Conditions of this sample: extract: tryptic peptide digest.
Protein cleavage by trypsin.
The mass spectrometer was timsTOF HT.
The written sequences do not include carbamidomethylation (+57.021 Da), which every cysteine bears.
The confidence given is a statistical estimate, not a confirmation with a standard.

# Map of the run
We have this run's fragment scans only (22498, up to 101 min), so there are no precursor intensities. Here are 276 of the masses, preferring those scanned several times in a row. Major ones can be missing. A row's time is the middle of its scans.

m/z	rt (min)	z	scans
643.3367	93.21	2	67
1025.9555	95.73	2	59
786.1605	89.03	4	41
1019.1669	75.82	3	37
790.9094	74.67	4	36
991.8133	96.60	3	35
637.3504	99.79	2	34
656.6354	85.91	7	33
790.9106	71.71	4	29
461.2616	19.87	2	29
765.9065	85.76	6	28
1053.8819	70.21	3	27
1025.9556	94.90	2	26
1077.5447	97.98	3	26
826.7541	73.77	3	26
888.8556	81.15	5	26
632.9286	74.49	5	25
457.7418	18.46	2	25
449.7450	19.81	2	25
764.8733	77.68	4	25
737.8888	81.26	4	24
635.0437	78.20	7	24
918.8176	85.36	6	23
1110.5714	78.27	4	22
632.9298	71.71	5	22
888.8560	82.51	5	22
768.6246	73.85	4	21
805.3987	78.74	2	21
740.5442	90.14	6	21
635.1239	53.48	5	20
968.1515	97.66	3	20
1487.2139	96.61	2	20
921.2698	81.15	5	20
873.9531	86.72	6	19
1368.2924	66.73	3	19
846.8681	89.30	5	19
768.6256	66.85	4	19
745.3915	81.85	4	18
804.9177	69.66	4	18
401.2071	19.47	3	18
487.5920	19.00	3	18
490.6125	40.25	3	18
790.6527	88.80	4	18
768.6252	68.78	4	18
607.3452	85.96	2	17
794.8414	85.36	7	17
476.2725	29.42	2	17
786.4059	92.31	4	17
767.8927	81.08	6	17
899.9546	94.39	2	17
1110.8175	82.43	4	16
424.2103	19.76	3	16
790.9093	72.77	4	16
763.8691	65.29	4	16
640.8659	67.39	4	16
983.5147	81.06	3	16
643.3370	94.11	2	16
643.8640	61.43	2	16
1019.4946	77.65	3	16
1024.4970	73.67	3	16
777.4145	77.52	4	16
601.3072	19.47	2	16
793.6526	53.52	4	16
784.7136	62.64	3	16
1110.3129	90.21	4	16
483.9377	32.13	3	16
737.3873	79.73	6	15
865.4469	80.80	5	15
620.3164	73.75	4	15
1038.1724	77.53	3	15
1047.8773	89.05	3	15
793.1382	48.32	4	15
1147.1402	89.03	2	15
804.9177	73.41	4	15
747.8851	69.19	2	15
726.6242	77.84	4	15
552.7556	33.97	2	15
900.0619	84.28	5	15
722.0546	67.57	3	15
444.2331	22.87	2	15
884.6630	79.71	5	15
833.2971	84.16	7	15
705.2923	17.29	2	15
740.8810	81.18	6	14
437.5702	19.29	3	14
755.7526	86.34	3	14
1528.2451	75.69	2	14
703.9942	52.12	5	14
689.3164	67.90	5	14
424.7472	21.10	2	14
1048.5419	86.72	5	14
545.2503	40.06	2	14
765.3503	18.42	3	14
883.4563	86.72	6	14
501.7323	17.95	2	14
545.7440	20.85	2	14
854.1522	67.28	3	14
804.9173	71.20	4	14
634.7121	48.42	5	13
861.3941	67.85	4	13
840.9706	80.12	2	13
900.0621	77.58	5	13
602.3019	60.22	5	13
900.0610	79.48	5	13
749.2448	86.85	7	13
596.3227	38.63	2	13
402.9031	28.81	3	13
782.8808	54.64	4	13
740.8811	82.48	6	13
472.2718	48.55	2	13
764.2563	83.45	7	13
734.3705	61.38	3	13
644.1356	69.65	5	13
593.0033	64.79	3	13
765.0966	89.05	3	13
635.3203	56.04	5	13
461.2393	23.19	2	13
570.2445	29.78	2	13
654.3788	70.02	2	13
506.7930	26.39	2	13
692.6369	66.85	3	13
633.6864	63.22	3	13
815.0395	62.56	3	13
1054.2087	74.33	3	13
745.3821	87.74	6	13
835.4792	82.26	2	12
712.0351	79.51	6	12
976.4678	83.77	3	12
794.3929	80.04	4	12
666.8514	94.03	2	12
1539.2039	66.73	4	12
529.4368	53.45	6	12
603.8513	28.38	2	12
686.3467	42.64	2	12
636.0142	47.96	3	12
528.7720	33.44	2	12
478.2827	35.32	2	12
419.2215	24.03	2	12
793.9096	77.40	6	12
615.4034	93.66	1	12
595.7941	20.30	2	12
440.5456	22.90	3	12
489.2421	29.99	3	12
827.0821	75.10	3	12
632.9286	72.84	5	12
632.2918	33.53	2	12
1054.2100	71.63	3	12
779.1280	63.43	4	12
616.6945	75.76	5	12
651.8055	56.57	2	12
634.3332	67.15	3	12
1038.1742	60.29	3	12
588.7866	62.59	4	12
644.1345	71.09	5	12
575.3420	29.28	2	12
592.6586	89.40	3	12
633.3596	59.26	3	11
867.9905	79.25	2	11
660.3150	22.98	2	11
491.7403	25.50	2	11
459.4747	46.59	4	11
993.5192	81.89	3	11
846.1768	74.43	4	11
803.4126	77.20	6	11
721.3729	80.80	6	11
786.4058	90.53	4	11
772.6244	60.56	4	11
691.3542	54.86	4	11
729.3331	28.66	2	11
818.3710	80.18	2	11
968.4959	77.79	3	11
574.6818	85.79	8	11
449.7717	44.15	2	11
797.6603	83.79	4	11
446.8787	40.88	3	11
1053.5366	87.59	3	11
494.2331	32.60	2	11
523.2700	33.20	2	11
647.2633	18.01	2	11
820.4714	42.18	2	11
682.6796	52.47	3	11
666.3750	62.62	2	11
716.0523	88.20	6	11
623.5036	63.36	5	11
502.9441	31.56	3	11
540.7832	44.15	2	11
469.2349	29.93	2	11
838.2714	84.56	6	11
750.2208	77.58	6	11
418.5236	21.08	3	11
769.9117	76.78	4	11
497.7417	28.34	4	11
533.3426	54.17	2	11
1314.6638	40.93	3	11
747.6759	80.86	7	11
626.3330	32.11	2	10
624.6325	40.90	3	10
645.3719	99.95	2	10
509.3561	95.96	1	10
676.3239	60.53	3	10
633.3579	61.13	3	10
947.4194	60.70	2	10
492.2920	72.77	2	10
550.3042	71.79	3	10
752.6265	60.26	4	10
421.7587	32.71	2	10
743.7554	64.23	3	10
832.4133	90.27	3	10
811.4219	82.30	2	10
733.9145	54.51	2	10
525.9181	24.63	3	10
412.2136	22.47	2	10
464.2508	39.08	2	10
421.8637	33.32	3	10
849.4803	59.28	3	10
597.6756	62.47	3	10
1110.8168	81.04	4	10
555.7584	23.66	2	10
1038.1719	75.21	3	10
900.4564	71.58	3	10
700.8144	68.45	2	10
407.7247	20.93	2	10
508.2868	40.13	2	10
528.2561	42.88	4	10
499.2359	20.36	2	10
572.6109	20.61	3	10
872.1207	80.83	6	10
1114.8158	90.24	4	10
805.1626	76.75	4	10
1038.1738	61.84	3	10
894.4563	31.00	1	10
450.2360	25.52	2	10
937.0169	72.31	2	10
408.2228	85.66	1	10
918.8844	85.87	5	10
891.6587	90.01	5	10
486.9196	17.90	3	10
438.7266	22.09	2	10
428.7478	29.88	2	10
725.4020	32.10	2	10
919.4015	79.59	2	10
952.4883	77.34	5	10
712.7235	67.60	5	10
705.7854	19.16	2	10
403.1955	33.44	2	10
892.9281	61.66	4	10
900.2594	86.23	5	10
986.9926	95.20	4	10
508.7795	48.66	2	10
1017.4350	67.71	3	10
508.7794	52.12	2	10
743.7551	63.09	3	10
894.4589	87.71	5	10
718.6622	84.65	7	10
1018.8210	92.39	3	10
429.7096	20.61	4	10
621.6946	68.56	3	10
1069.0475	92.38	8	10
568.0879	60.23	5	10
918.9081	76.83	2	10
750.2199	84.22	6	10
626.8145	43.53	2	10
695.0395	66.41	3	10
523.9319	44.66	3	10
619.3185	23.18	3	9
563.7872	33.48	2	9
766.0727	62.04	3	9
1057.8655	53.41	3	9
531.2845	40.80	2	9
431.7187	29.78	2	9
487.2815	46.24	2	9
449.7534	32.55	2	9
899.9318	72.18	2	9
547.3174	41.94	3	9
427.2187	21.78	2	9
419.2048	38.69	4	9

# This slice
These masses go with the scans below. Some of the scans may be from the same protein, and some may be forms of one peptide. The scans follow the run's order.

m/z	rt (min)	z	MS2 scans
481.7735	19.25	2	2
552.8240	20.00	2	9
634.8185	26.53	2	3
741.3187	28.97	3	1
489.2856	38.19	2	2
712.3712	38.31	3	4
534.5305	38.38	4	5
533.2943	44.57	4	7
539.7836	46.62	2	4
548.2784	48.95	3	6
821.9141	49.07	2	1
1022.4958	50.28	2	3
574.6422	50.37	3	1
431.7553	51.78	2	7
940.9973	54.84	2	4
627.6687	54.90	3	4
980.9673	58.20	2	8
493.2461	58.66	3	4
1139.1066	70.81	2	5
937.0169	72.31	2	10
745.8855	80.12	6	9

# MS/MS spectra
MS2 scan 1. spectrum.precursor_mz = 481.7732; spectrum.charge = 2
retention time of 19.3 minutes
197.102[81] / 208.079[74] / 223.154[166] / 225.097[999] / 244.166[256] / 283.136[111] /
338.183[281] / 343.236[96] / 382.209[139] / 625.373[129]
Peptide candidates:
#1 SHLPGQVPK [0.99]
Protein: Ig-like domain-containing protein (A0ABI7ZPW4)
What each peak is:
244.17 y2
343.24 y3
625.37 y6
225.10 b2
338.18 b3
197.10 a2
382.21 int. PGQV

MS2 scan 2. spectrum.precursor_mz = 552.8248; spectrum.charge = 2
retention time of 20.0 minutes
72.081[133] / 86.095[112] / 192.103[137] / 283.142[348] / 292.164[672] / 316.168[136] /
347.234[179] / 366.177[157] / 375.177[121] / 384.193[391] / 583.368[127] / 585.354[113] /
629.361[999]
Peptide candidates:
#1 AIYKPGQTVK [0.30]
Protein: Alpha-2-macroglobulin (A2M, A0ABI7YCN6), if the peptide is right
What each peak is:
347.23 y3
629.36 y6
283.14 int. PGQ
72.08 imm V
86.10 imm L/I

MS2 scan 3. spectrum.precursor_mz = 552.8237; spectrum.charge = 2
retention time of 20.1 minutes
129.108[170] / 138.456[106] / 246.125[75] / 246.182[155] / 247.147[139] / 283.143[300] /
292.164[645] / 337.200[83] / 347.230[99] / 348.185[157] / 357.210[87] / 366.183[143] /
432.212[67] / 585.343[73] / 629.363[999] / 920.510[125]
Peptide candidates:
#1 AIYKPGQTVK [0.85]
Protein: Alpha-2-macroglobulin (A2M, A0ABI7YCN6)
What each peak is:
246.18 y2
347.23 y3
629.36 y6
920.51 y8
283.14 int. PGQ
292.16 int. YK

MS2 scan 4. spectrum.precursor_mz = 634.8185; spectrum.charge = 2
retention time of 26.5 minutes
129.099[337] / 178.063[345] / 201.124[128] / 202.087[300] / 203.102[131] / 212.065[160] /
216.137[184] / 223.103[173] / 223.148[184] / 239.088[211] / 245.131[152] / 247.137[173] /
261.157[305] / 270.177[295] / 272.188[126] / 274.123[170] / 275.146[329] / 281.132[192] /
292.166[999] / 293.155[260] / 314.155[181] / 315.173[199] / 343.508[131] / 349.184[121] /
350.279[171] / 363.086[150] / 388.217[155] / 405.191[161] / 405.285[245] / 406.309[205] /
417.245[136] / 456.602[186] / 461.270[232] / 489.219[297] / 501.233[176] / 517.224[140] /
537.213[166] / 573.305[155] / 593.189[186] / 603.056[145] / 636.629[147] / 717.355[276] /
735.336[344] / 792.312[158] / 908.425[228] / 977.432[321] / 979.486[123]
Peptide candidates:
#1 YKIENCLSNK [0.90]
Protein: Alpha-2-macroglobulin (A2M, A0ABI7YCN6)
What each peak is:
261.16 y2
461.27 y4
735.34 y6
292.17 b2
388.22 b3-NH3

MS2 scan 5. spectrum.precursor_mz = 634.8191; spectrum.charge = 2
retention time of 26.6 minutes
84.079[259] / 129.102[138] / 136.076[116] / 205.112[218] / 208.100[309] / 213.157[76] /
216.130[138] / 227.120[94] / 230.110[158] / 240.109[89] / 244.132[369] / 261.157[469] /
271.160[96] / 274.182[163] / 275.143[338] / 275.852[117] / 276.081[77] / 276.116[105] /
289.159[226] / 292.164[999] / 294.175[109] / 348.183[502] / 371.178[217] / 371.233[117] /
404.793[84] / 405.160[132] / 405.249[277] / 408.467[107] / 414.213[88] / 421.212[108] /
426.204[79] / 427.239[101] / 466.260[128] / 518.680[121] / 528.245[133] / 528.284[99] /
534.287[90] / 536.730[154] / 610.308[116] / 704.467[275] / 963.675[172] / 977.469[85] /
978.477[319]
Peptide candidates:
#1 YKIENCLSNK [0.99]
Protein: Alpha-2-macroglobulin (A2M, A0ABI7YCN6)
What each peak is:
261.16 y2
348.18 y3
977.47 y8
292.16 b2
405.25 b3
534.29 b4
129.10 y1-H2O
244.13 y2-NH3
275.14 b2-NH3
136.08 imm Y

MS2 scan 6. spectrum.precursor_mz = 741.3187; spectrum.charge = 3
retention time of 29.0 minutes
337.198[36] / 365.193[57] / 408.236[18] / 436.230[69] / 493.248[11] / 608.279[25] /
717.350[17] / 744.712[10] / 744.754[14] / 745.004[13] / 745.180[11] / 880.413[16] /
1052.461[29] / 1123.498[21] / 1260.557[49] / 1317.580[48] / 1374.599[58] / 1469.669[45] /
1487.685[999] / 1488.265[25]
Peptide candidates:
#1 KYSNPSNCYSGESQAICEK [0.60]
Protein: Alpha-2-macroglobulin (A2M, A0ABI7YCN6), if the peptide is right
What each peak is:
493.25 b4

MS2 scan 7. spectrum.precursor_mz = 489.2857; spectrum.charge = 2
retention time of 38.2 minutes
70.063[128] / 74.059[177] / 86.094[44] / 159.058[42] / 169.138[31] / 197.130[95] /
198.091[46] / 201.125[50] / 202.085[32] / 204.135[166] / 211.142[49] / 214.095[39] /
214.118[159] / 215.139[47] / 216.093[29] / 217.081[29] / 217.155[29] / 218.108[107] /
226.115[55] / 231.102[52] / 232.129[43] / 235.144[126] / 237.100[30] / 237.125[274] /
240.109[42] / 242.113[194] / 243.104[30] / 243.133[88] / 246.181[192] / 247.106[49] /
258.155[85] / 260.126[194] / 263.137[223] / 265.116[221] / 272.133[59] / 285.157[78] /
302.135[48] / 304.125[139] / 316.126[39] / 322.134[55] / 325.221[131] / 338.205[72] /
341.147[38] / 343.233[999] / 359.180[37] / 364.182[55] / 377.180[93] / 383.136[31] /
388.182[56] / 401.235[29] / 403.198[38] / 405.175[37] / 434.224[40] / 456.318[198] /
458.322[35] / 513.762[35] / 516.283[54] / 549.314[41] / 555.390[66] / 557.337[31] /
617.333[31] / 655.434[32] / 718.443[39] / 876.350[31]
Peptide candidates:
#1 TGTYVLPVK [0.99]
Protein: Alpha-2-macroglobulin (A2M, A0ABI7YCN6)
What each peak is:
246.18 y2
343.23 y3
456.32 y4
555.39 y5
718.44 y6
260.13 b3
325.22 y3-H2O
242.11 b3-H2O
405.18 b4-H2O
617.33 b6-H2O
74.06 a1
232.13 a3
70.06 imm P
86.09 imm L/I

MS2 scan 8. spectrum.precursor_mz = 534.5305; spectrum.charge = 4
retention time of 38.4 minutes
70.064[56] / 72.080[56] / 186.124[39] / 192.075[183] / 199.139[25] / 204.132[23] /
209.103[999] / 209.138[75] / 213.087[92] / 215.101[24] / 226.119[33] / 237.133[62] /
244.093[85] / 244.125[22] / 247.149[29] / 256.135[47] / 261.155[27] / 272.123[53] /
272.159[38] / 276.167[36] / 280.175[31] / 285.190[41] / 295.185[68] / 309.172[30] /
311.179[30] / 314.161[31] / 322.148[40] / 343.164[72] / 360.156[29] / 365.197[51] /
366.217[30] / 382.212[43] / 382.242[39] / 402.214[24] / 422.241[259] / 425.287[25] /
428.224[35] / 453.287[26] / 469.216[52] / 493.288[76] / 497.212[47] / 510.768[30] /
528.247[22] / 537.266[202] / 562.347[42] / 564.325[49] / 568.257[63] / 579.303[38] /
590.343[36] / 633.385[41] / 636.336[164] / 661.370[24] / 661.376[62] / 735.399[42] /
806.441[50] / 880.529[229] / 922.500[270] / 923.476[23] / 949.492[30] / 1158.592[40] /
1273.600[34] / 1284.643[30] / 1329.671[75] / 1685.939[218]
Peptide candidates:
#1 AHVGKPAPDFHATAVVDGAFK [0.99]
Protein: Peroxiredoxin-2 (PRDX2, A0ABI8ARQ5)
What each peak is:
422.24 y4
537.27 y5
636.34 y6
735.40 y7
806.44 y8
209.10 b2
365.20 b4
493.29 b5
247.15 b5²⁺
590.34 b6
661.38 b7
510.77 b10²⁺
579.30 b11²⁺
1329.67 b13
428.22 b9-H2O²⁺
280.18 a3
562.35 a6
633.39 a7
186.12 int. GK
209.14 int. HV-CO
213.09 int. PD
237.13 int. HV
244.09 int. DGA
272.12 int. VDG
272.16 int. TAV
285.19 int. VGK
343.16 int. VDGA
360.16 int. PDF
497.21 int. PDFH
528.25 int. PAPDF
70.06 imm P
72.08 imm V

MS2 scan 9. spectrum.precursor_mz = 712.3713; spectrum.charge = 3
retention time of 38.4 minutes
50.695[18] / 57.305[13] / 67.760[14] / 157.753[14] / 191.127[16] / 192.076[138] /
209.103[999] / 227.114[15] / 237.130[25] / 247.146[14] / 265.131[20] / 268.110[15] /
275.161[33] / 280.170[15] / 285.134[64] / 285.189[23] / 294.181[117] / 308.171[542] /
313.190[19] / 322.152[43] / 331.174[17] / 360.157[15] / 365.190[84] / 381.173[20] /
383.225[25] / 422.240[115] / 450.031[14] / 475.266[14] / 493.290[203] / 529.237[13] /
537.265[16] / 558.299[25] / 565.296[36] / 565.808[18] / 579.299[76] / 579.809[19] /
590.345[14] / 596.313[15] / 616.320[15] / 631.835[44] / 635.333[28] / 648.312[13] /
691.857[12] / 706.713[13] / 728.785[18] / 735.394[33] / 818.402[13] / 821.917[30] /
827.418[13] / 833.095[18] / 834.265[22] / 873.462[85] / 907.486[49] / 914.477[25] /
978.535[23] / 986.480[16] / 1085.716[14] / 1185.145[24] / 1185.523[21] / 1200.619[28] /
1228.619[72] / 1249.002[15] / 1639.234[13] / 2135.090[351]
Same neutral mass as scan 8, at another charge and at about the same time. The peaks in common include that scan's b4, b5, b5²⁺, b6, b11²⁺, y4, y5 and y7.
Peptide candidates:
#1 AHVGKPAPDFHATAVVDGAFK [0.99]
Protein: Peroxiredoxin-2 (PRDX2, A0ABI8ARQ5)
What each peak is:
294.18 y2
422.24 y4
537.27 y5
735.39 y7
907.49 y9
978.54 y10
558.30 y11²⁺
631.84 y12²⁺
821.92 y16²⁺
914.48 y18²⁺
209.10 b2
308.17 b3
365.19 b4
493.29 b5
247.15 b5²⁺
590.35 b6
873.46 b9
579.30 b11²⁺
1228.62 b12
691.86 b14-H2O²⁺
986.48 b20-NH3²⁺
285.13 int. FH
360.16 int. PDF

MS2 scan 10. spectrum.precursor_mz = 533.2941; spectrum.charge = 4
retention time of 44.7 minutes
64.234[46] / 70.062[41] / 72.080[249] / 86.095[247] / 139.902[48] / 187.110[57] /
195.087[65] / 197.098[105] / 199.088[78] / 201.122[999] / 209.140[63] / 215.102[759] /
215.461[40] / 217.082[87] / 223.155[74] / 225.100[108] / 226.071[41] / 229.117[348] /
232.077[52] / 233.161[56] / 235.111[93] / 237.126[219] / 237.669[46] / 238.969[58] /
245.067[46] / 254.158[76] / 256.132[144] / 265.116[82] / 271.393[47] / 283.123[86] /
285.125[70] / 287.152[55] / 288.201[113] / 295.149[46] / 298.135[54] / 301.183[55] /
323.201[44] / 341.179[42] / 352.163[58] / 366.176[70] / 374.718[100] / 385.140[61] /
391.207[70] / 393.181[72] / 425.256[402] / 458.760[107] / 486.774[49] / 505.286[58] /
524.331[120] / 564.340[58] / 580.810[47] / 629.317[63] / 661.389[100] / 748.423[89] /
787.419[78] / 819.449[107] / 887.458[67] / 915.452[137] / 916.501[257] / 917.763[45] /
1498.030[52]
Peptide candidates:
#1 VDLSFRPAQSLPASHVHLR [0.90]
Protein: Alpha-2-macroglobulin (A2M, A0ABI7YCN6)
What each peak is:
288.20 y2
425.26 y3
524.33 y4
661.39 y5
748.42 y6
374.72 y6²⁺
819.45 y7
916.50 y8
458.76 y8²⁺
215.10 b2
254.16 y4-NH3²⁺
187.11 a2
391.21 int. SFR
629.32 int. PASHVH
72.08 imm V
86.10 imm L/I

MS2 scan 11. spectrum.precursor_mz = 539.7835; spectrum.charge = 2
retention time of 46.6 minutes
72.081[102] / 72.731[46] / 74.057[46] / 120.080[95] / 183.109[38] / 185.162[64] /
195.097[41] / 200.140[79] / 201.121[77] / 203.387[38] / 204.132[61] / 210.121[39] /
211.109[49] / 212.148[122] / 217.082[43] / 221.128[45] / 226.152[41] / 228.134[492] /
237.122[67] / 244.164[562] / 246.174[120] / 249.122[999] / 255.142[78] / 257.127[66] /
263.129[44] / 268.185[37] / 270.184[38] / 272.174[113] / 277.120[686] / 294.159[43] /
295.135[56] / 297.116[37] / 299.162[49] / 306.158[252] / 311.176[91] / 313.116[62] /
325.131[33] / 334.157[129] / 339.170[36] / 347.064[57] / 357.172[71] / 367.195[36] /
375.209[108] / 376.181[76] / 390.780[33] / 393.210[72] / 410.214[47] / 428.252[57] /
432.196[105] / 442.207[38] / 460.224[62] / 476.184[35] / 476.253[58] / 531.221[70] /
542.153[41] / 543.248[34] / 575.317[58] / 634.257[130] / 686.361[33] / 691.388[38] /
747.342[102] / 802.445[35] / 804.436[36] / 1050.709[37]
Peptide candidates:
#1 FEVQVTMPK [0.99]
Protein: Alpha-2-macroglobulin (A2M, A0ABI7YCN6)
What each peak is:
244.16 y2
375.21 y3
476.25 y4
575.32 y5
802.45 y7
277.12 b2
376.18 b3
226.15 y2-H2O
393.21 y7-NH3²⁺
686.36 b6-H2O
249.12 a2
200.14 int. VQ-CO
201.12 int. VT
228.13 int. VQ
357.17 int. EVQ
460.22 int. QVTM
72.08 imm V
120.08 imm F

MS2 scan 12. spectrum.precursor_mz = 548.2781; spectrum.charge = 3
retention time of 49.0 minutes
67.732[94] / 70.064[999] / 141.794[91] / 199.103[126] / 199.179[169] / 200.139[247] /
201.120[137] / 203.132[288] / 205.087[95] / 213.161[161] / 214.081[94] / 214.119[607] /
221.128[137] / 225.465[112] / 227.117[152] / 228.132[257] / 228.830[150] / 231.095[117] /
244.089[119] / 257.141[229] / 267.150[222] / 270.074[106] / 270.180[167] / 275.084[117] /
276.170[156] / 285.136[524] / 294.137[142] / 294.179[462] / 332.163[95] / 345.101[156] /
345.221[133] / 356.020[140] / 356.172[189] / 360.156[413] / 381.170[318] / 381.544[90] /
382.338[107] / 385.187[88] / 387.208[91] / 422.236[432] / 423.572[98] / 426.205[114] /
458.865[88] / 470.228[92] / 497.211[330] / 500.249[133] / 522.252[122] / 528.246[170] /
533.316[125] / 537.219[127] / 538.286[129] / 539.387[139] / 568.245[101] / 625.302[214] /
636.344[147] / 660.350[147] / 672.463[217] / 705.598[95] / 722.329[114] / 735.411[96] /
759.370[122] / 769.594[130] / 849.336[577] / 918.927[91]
Peptide candidates:
#1 PAPDFHATAVVDGAFK [0.30]
Protein: Peroxiredoxin-2 (PRDX2, A0ABI8ARQ5), if the peptide is right
What each peak is:
294.18 y2
422.24 y4
636.34 y6
735.41 y7
381.17 b4
528.25 b5
276.17 y2-H2O
500.25 a5
270.18 int. AVV
356.17 int. FHA
360.16 int. PDF
497.21 int. PDFH
70.06 imm P

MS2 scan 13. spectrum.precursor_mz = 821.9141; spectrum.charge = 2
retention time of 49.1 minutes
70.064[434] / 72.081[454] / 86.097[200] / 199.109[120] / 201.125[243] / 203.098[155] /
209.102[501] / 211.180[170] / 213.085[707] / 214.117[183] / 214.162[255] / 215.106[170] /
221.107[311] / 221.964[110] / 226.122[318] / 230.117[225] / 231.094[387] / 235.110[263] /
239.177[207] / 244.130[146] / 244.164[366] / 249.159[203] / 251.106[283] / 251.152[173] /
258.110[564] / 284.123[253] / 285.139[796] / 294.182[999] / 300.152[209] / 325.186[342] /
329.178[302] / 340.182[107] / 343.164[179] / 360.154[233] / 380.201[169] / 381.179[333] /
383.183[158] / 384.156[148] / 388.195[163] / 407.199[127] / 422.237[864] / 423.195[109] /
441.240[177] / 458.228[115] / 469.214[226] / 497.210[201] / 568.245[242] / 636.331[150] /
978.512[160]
Against scan 9, this peptide measures about 492.28 Da lighter. Recurring here: that scan's y2 and y4. Moved by the same mass: scan 9's b9 to 381.18 (b4 here).
Peptide candidates:
#1 PAPDFHATAVVDGAFK [0.55]
Protein: Peroxiredoxin-2 (PRDX2, A0ABI8ARQ5), if the peptide is right
What each peak is:
294.18 y2
422.24 y4
636.33 y6
978.51 y10
381.18 b4
244.13 int. ATA
284.12 int. APD
360.15 int. PDF
497.21 int. PDFH
568.25 int. PDFHA
70.06 imm P
72.08 imm V

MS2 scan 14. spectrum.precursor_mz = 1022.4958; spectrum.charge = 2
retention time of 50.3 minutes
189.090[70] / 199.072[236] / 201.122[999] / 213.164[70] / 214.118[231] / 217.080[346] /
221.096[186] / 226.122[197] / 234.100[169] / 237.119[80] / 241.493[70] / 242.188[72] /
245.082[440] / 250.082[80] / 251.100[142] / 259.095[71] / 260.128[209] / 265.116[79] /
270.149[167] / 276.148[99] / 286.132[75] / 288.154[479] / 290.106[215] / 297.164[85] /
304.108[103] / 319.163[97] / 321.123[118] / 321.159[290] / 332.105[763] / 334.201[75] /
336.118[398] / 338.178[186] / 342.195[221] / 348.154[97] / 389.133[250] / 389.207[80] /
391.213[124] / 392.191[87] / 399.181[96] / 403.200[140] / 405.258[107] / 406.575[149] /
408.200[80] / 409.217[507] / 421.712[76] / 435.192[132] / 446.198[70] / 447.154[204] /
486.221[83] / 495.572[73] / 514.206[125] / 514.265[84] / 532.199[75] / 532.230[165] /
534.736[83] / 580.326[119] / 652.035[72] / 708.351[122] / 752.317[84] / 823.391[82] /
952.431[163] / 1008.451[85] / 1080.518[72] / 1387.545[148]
Peptide candidates:
#1 SLSEDYGVLKEDEGIAYR [0.99]
Protein: Peroxiredoxin-2 (PRDX2, A0ABI8ARQ5)
What each peak is:
338.18 y2
409.22 y3
823.39 y7
952.43 y8
1080.52 y9
201.12 b2
288.15 b3
392.19 y3-NH3
399.18 b4-H2O
514.21 b5-H2O
332.11 int. SED
336.12 int. DYG

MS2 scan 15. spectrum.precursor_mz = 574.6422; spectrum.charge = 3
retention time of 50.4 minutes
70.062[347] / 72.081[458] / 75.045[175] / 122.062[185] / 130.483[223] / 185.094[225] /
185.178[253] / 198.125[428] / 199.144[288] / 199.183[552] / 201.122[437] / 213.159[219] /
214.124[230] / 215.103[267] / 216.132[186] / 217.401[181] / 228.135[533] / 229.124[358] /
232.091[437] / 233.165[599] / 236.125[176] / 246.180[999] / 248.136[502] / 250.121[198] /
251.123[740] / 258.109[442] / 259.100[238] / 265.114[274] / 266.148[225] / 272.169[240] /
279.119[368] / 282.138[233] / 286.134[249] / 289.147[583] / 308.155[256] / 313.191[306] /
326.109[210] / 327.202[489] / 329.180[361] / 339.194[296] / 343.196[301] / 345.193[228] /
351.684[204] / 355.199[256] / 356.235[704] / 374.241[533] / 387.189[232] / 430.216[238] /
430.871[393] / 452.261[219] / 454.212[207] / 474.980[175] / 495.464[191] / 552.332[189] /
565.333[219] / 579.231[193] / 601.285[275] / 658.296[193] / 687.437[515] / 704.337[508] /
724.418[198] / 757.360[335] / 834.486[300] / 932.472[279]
Peptide candidates:
#1 SPSKEEVMFLTVQVK [0.90]
Protein: Alpha-2-macroglobulin (A2M, A0ABI7YCN6)
What each peak is:
246.18 y2
374.24 y3
687.44 y6
185.09 b2
658.30 b6
757.36 b7
72.08 imm V

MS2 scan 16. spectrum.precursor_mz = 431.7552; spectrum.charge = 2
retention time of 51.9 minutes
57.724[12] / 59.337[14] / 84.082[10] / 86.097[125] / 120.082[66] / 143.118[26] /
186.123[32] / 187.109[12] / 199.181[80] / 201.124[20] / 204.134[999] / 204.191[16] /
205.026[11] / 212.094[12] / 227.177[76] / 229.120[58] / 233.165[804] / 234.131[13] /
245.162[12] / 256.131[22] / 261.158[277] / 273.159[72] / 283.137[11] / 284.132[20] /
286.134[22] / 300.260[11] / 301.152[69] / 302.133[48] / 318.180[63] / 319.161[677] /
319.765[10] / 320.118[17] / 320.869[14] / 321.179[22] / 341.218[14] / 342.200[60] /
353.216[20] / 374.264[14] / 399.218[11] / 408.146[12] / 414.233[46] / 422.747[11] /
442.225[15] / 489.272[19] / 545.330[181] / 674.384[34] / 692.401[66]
Peptide candidates:
#1 GLFIIDGK [0.45]
Protein: Peroxiredoxin-2 (PRDX2, A0ABI8ARQ5), if the peptide is right
What each peak is:
204.13 y2
319.16 y3
545.33 y5
692.40 y6
318.18 b3
186.12 y2-H2O
187.11 y2-NH3
301.15 y3-H2O
302.13 y3-NH3
414.23 y4-H2O
674.38 y6-H2O
143.12 a2
422.75 p-H2O²⁺
199.18 int. II-CO
201.12 int. ID-CO
227.18 int. II
229.12 int. ID
233.17 int. LF-CO
261.16 int. LF
342.20 int. IID
489.27 int. FIID
84.08 imm K-NH3
86.10 imm L/I
120.08 imm F

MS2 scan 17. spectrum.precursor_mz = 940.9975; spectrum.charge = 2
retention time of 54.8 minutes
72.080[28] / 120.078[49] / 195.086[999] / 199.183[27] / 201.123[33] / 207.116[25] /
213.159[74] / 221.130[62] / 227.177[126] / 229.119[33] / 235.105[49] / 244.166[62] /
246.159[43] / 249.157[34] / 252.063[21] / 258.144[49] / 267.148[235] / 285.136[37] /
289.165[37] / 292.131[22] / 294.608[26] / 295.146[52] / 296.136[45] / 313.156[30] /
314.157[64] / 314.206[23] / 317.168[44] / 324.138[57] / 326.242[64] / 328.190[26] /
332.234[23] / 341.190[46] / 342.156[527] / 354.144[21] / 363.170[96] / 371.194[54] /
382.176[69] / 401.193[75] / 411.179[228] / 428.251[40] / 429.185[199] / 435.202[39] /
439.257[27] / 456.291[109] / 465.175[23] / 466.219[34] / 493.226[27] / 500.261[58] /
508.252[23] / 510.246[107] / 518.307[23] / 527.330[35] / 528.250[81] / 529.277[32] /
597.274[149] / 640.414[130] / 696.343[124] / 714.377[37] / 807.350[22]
Peptide candidates:
#1 GHFSVSVPVDTDIAPIAR [0.90]
Protein: Alpha-2-macroglobulin (A2M, A0ABI7YCN6)
What each peak is:
246.16 y2
456.29 y4
527.33 y5
640.41 y6
195.09 b2
342.16 b3
429.19 b4
528.25 b5
411.18 b4-H2O
510.25 b5-H2O
597.27 b6-H2O
696.34 b7-H2O
314.16 a3
401.19 a4
500.26 a5
201.12 int. DI-CO
229.12 int. DI
235.11 int. FS
285.14 int. HF
72.08 imm V
120.08 imm F

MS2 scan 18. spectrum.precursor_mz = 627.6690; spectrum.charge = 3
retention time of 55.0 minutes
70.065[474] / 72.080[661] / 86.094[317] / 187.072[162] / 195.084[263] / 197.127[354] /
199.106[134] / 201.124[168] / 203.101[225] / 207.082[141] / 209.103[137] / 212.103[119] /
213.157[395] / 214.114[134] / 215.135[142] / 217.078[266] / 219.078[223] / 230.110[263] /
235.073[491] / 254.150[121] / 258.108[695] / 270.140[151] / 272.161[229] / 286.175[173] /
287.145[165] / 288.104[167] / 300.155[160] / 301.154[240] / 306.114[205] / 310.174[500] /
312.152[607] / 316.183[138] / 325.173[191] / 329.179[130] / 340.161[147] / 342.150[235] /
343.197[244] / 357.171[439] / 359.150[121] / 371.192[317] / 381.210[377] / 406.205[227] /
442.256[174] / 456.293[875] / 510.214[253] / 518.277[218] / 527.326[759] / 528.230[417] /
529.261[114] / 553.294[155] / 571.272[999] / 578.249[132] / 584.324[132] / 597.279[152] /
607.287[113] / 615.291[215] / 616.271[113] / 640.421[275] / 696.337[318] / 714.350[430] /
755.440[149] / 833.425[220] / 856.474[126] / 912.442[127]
Same neutral mass as scan 17, at another charge and at about the same time. Shared peaks include scan 17's b2, b3, y4, y5 and y6.
Peptide candidates:
#1 GHFSVSVPVDTDIAPIAR [0.99]
Protein: Alpha-2-macroglobulin (A2M, A0ABI7YCN6)
What each peak is:
456.29 y4
527.33 y5
640.42 y6
755.44 y7
856.47 y8
584.32 y11²⁺
195.08 b2
342.15 b3
615.29 b6
714.35 b7
406.21 b8²⁺
597.28 b6-H2O
696.34 b7-H2O
286.18 int. VSV
300.16 int. DIA
312.15 int. PVD
528.23 int. PVDTD
70.07 imm P
72.08 imm V
86.09 imm L/I

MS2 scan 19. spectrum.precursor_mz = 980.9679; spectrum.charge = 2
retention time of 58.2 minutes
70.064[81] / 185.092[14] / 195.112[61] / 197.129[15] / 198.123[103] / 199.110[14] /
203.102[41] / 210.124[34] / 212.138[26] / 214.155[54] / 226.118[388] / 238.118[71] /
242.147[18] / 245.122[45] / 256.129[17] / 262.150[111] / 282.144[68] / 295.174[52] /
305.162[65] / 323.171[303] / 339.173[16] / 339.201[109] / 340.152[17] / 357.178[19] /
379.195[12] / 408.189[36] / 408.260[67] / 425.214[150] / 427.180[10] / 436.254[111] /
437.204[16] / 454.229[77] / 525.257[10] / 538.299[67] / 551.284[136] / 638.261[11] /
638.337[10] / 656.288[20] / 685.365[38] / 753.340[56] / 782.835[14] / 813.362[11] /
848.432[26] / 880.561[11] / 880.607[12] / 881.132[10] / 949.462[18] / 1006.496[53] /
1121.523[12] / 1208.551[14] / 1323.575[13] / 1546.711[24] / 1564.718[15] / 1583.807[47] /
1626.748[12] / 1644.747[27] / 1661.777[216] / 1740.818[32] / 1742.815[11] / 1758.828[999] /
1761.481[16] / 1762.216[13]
Peptide candidates:
#1 TTPPQLDEDGSYFLYSK [0.90]
Protein: Ig-like domain-containing protein (A0A8C0M9A5, Canis lupus)
What each peak is:
1208.55 y10
1323.58 y11
1661.78 y14
1758.83 y15
203.10 b2
1564.72 b14
1644.75 y14-NH3
1740.82 y15-H2O
185.09 b2-H2O
282.14 b3-H2O
379.20 b4-H2O
1546.71 b14-H2O
323.17 int. PPQ
339.20 int. PQL
357.18 int. QLD
436.25 int. PPQL
454.23 int. PQLD
551.28 int. PPQLD
70.06 imm P

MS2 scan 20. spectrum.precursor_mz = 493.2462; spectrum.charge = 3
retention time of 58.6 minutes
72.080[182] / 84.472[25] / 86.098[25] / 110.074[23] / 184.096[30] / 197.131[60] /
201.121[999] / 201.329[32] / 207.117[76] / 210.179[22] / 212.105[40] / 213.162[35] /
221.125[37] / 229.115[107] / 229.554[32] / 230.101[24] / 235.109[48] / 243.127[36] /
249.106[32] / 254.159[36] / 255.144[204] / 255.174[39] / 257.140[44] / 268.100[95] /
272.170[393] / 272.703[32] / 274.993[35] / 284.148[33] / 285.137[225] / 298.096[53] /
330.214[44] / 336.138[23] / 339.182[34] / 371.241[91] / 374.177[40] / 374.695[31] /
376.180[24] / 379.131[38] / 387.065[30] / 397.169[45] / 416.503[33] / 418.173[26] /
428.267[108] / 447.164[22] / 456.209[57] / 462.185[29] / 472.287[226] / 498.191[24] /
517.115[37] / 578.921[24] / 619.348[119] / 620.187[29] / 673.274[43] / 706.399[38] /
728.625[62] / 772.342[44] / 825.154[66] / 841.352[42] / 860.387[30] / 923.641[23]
Peptide candidates:
#1 DLFHCVSFTVPR [0.99]
Protein: Alpha-2-macroglobulin (A2M, A0ABI7YCN6)
What each peak is:
272.17 y2
371.24 y3
472.29 y4
619.35 y5
706.40 y6
229.12 b2
376.18 b3
673.27 b5
772.34 b6
254.16 y2-H2O
255.14 y2-NH3
841.35 b7-H2O
201.12 a2
235.11 int. SF
298.10 int. HC
72.08 imm V
86.10 imm L/I
110.07 imm H

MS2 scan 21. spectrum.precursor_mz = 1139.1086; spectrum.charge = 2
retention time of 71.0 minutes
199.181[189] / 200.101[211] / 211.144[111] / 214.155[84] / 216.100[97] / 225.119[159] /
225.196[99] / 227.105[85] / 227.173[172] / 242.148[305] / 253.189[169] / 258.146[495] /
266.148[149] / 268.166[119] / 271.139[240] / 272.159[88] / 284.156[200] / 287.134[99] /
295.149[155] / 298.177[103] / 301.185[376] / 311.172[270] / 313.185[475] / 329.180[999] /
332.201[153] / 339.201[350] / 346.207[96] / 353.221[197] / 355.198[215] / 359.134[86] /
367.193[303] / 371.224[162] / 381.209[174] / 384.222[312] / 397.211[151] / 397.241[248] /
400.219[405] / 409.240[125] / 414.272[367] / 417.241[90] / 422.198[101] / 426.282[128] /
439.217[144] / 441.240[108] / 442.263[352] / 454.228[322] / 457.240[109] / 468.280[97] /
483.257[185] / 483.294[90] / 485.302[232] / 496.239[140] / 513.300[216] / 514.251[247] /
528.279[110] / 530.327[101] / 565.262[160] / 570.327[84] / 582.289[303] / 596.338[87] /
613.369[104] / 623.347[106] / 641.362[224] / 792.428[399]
Peptide candidates:
#1 LASGLAQLAFPLSSEPIQGSYK [0.90]
Protein: Alpha-2-macroglobulin (A2M, A0ABI7YCN6)
What each peak is:
397.21 y3
454.23 y4
582.29 y5
792.43 y7
272.16 b3
329.18 b4
442.26 b5
513.30 b6
641.36 b7
565.26 y5-NH3
311.17 b4-H2O
623.35 b7-H2O
301.19 a4
414.27 a5
613.37 a7
242.15 int. GLA
258.15 int. SGL
298.18 int. PLS
313.19 int. LAQ
339.20 int. PIQ
384.22 int. AQLA
483.26 int. PIQGS
514.25 int. PLSSE

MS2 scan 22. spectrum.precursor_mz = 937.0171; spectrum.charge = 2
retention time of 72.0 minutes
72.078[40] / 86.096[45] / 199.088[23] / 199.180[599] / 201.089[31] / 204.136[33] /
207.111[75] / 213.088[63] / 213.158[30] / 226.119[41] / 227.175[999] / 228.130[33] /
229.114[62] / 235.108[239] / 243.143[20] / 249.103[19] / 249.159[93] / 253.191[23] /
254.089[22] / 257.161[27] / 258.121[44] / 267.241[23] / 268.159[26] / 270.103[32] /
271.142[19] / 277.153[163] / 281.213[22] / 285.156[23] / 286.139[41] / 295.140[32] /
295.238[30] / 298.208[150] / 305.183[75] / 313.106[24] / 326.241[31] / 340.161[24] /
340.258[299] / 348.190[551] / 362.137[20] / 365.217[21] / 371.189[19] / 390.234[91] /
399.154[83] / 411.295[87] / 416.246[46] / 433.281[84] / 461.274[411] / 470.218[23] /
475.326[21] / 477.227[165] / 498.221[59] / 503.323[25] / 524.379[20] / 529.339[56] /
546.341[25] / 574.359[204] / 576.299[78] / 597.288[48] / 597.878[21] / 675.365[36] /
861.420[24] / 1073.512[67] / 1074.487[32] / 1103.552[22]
Peptide candidates:
#1 LLIYAILPDGEVVGDSAK [0.99]
Protein: Alpha-2-macroglobulin (A2M, A0ABI7YCN6)
What each peak is:
305.18 y3
477.23 y5
576.30 y6
675.37 y7
861.42 y9
1073.51 y11
227.18 b2
340.26 b3
503.32 b4
574.36 b5
199.18 a2
475.33 a4
207.11 int. YA-CO
213.09 int. PD
235.11 int. YA
249.16 int. IY-CO
277.15 int. IY
286.14 int. GEV
348.19 int. IYA
371.19 int. VVGD
461.27 int. LIYA
498.22 int. PDGEV
597.29 int. PDGEVV
72.08 imm V
86.10 imm L/I

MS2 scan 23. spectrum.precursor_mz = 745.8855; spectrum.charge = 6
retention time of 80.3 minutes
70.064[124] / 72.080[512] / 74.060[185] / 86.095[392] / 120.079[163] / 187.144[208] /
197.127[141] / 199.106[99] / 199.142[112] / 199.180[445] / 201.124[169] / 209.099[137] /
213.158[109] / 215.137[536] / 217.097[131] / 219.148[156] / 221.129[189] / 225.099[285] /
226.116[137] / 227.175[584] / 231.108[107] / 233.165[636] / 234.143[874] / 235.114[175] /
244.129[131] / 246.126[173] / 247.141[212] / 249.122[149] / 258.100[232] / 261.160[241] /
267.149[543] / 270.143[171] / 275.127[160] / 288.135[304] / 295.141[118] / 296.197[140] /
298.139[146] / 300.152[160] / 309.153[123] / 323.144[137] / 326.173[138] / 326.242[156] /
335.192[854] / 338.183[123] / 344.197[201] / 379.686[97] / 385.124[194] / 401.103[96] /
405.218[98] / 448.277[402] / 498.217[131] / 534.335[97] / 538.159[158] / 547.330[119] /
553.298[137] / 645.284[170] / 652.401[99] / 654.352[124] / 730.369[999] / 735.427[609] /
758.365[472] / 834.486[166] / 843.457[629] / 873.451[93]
Peptide candidates: no reliable match

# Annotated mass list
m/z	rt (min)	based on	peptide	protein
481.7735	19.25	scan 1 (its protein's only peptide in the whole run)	SHLPGQVPK	Ig-like domain-containing protein (A0ABI7ZPW4) (rests on one peptide)
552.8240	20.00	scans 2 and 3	AIYKPGQTVK	A2M
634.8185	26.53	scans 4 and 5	YKIENCLSNK	A2M
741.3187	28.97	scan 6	KYSNPSNCYSGESQAICEK (uncertain)	A2M, if the peptide is right
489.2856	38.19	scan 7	TGTYVLPVK	A2M
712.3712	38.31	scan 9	AHVGKPAPDFHATAVVDGAFK	PRDX2
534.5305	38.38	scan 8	AHVGKPAPDFHATAVVDGAFK	PRDX2
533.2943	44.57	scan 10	VDLSFRPAQSLPASHVHLR	A2M
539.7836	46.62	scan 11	FEVQVTMPK	A2M
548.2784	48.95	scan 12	PAPDFHATAVVDGAFK (only a guess)	PRDX2, if the peptide is right
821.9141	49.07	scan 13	PAPDFHATAVVDGAFK (uncertain)	PRDX2, if the peptide is right
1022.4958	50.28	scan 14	SLSEDYGVLKEDEGIAYR	PRDX2
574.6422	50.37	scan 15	SPSKEEVMFLTVQVK	A2M
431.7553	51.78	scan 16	GLFIIDGK (only a guess)	PRDX2, if the peptide is right
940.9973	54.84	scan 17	GHFSVSVPVDTDIAPIAR	A2M
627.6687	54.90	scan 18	GHFSVSVPVDTDIAPIAR	A2M
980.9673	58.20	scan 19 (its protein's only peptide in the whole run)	TTPPQLDEDGSYFLYSK	Ig-like domain-containing protein (A0A8C0M9A5) (rests on one peptide)
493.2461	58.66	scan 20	DLFHCVSFTVPR	A2M
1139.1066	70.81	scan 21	LASGLAQLAFPLSSEPIQGSYK	A2M
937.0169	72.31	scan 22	LLIYAILPDGEVVGDSAK	A2M
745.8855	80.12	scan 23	unknown	-

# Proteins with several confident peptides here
- Scans 3, 4, 5, 7, 10, 11, 15, 17, 18, 20, 21 and 22: 10 peptides of Alpha-2-macroglobulin (A2M, A0ABI7YCN6). These scans cover residues 71-97, 125-134, 172-193, 218-226, 497-505 and 511-575 of its 1464 residues. Scans 2 and 6 may belong here too.
- Scans 8, 9 and 14: 2 peptides of Peroxiredoxin-2 (PRDX2, A0ABI8ARQ5). These scans cover residues 6-26 and 110-127 of its 198 residues. Scans 12, 13 and 16 may belong here too.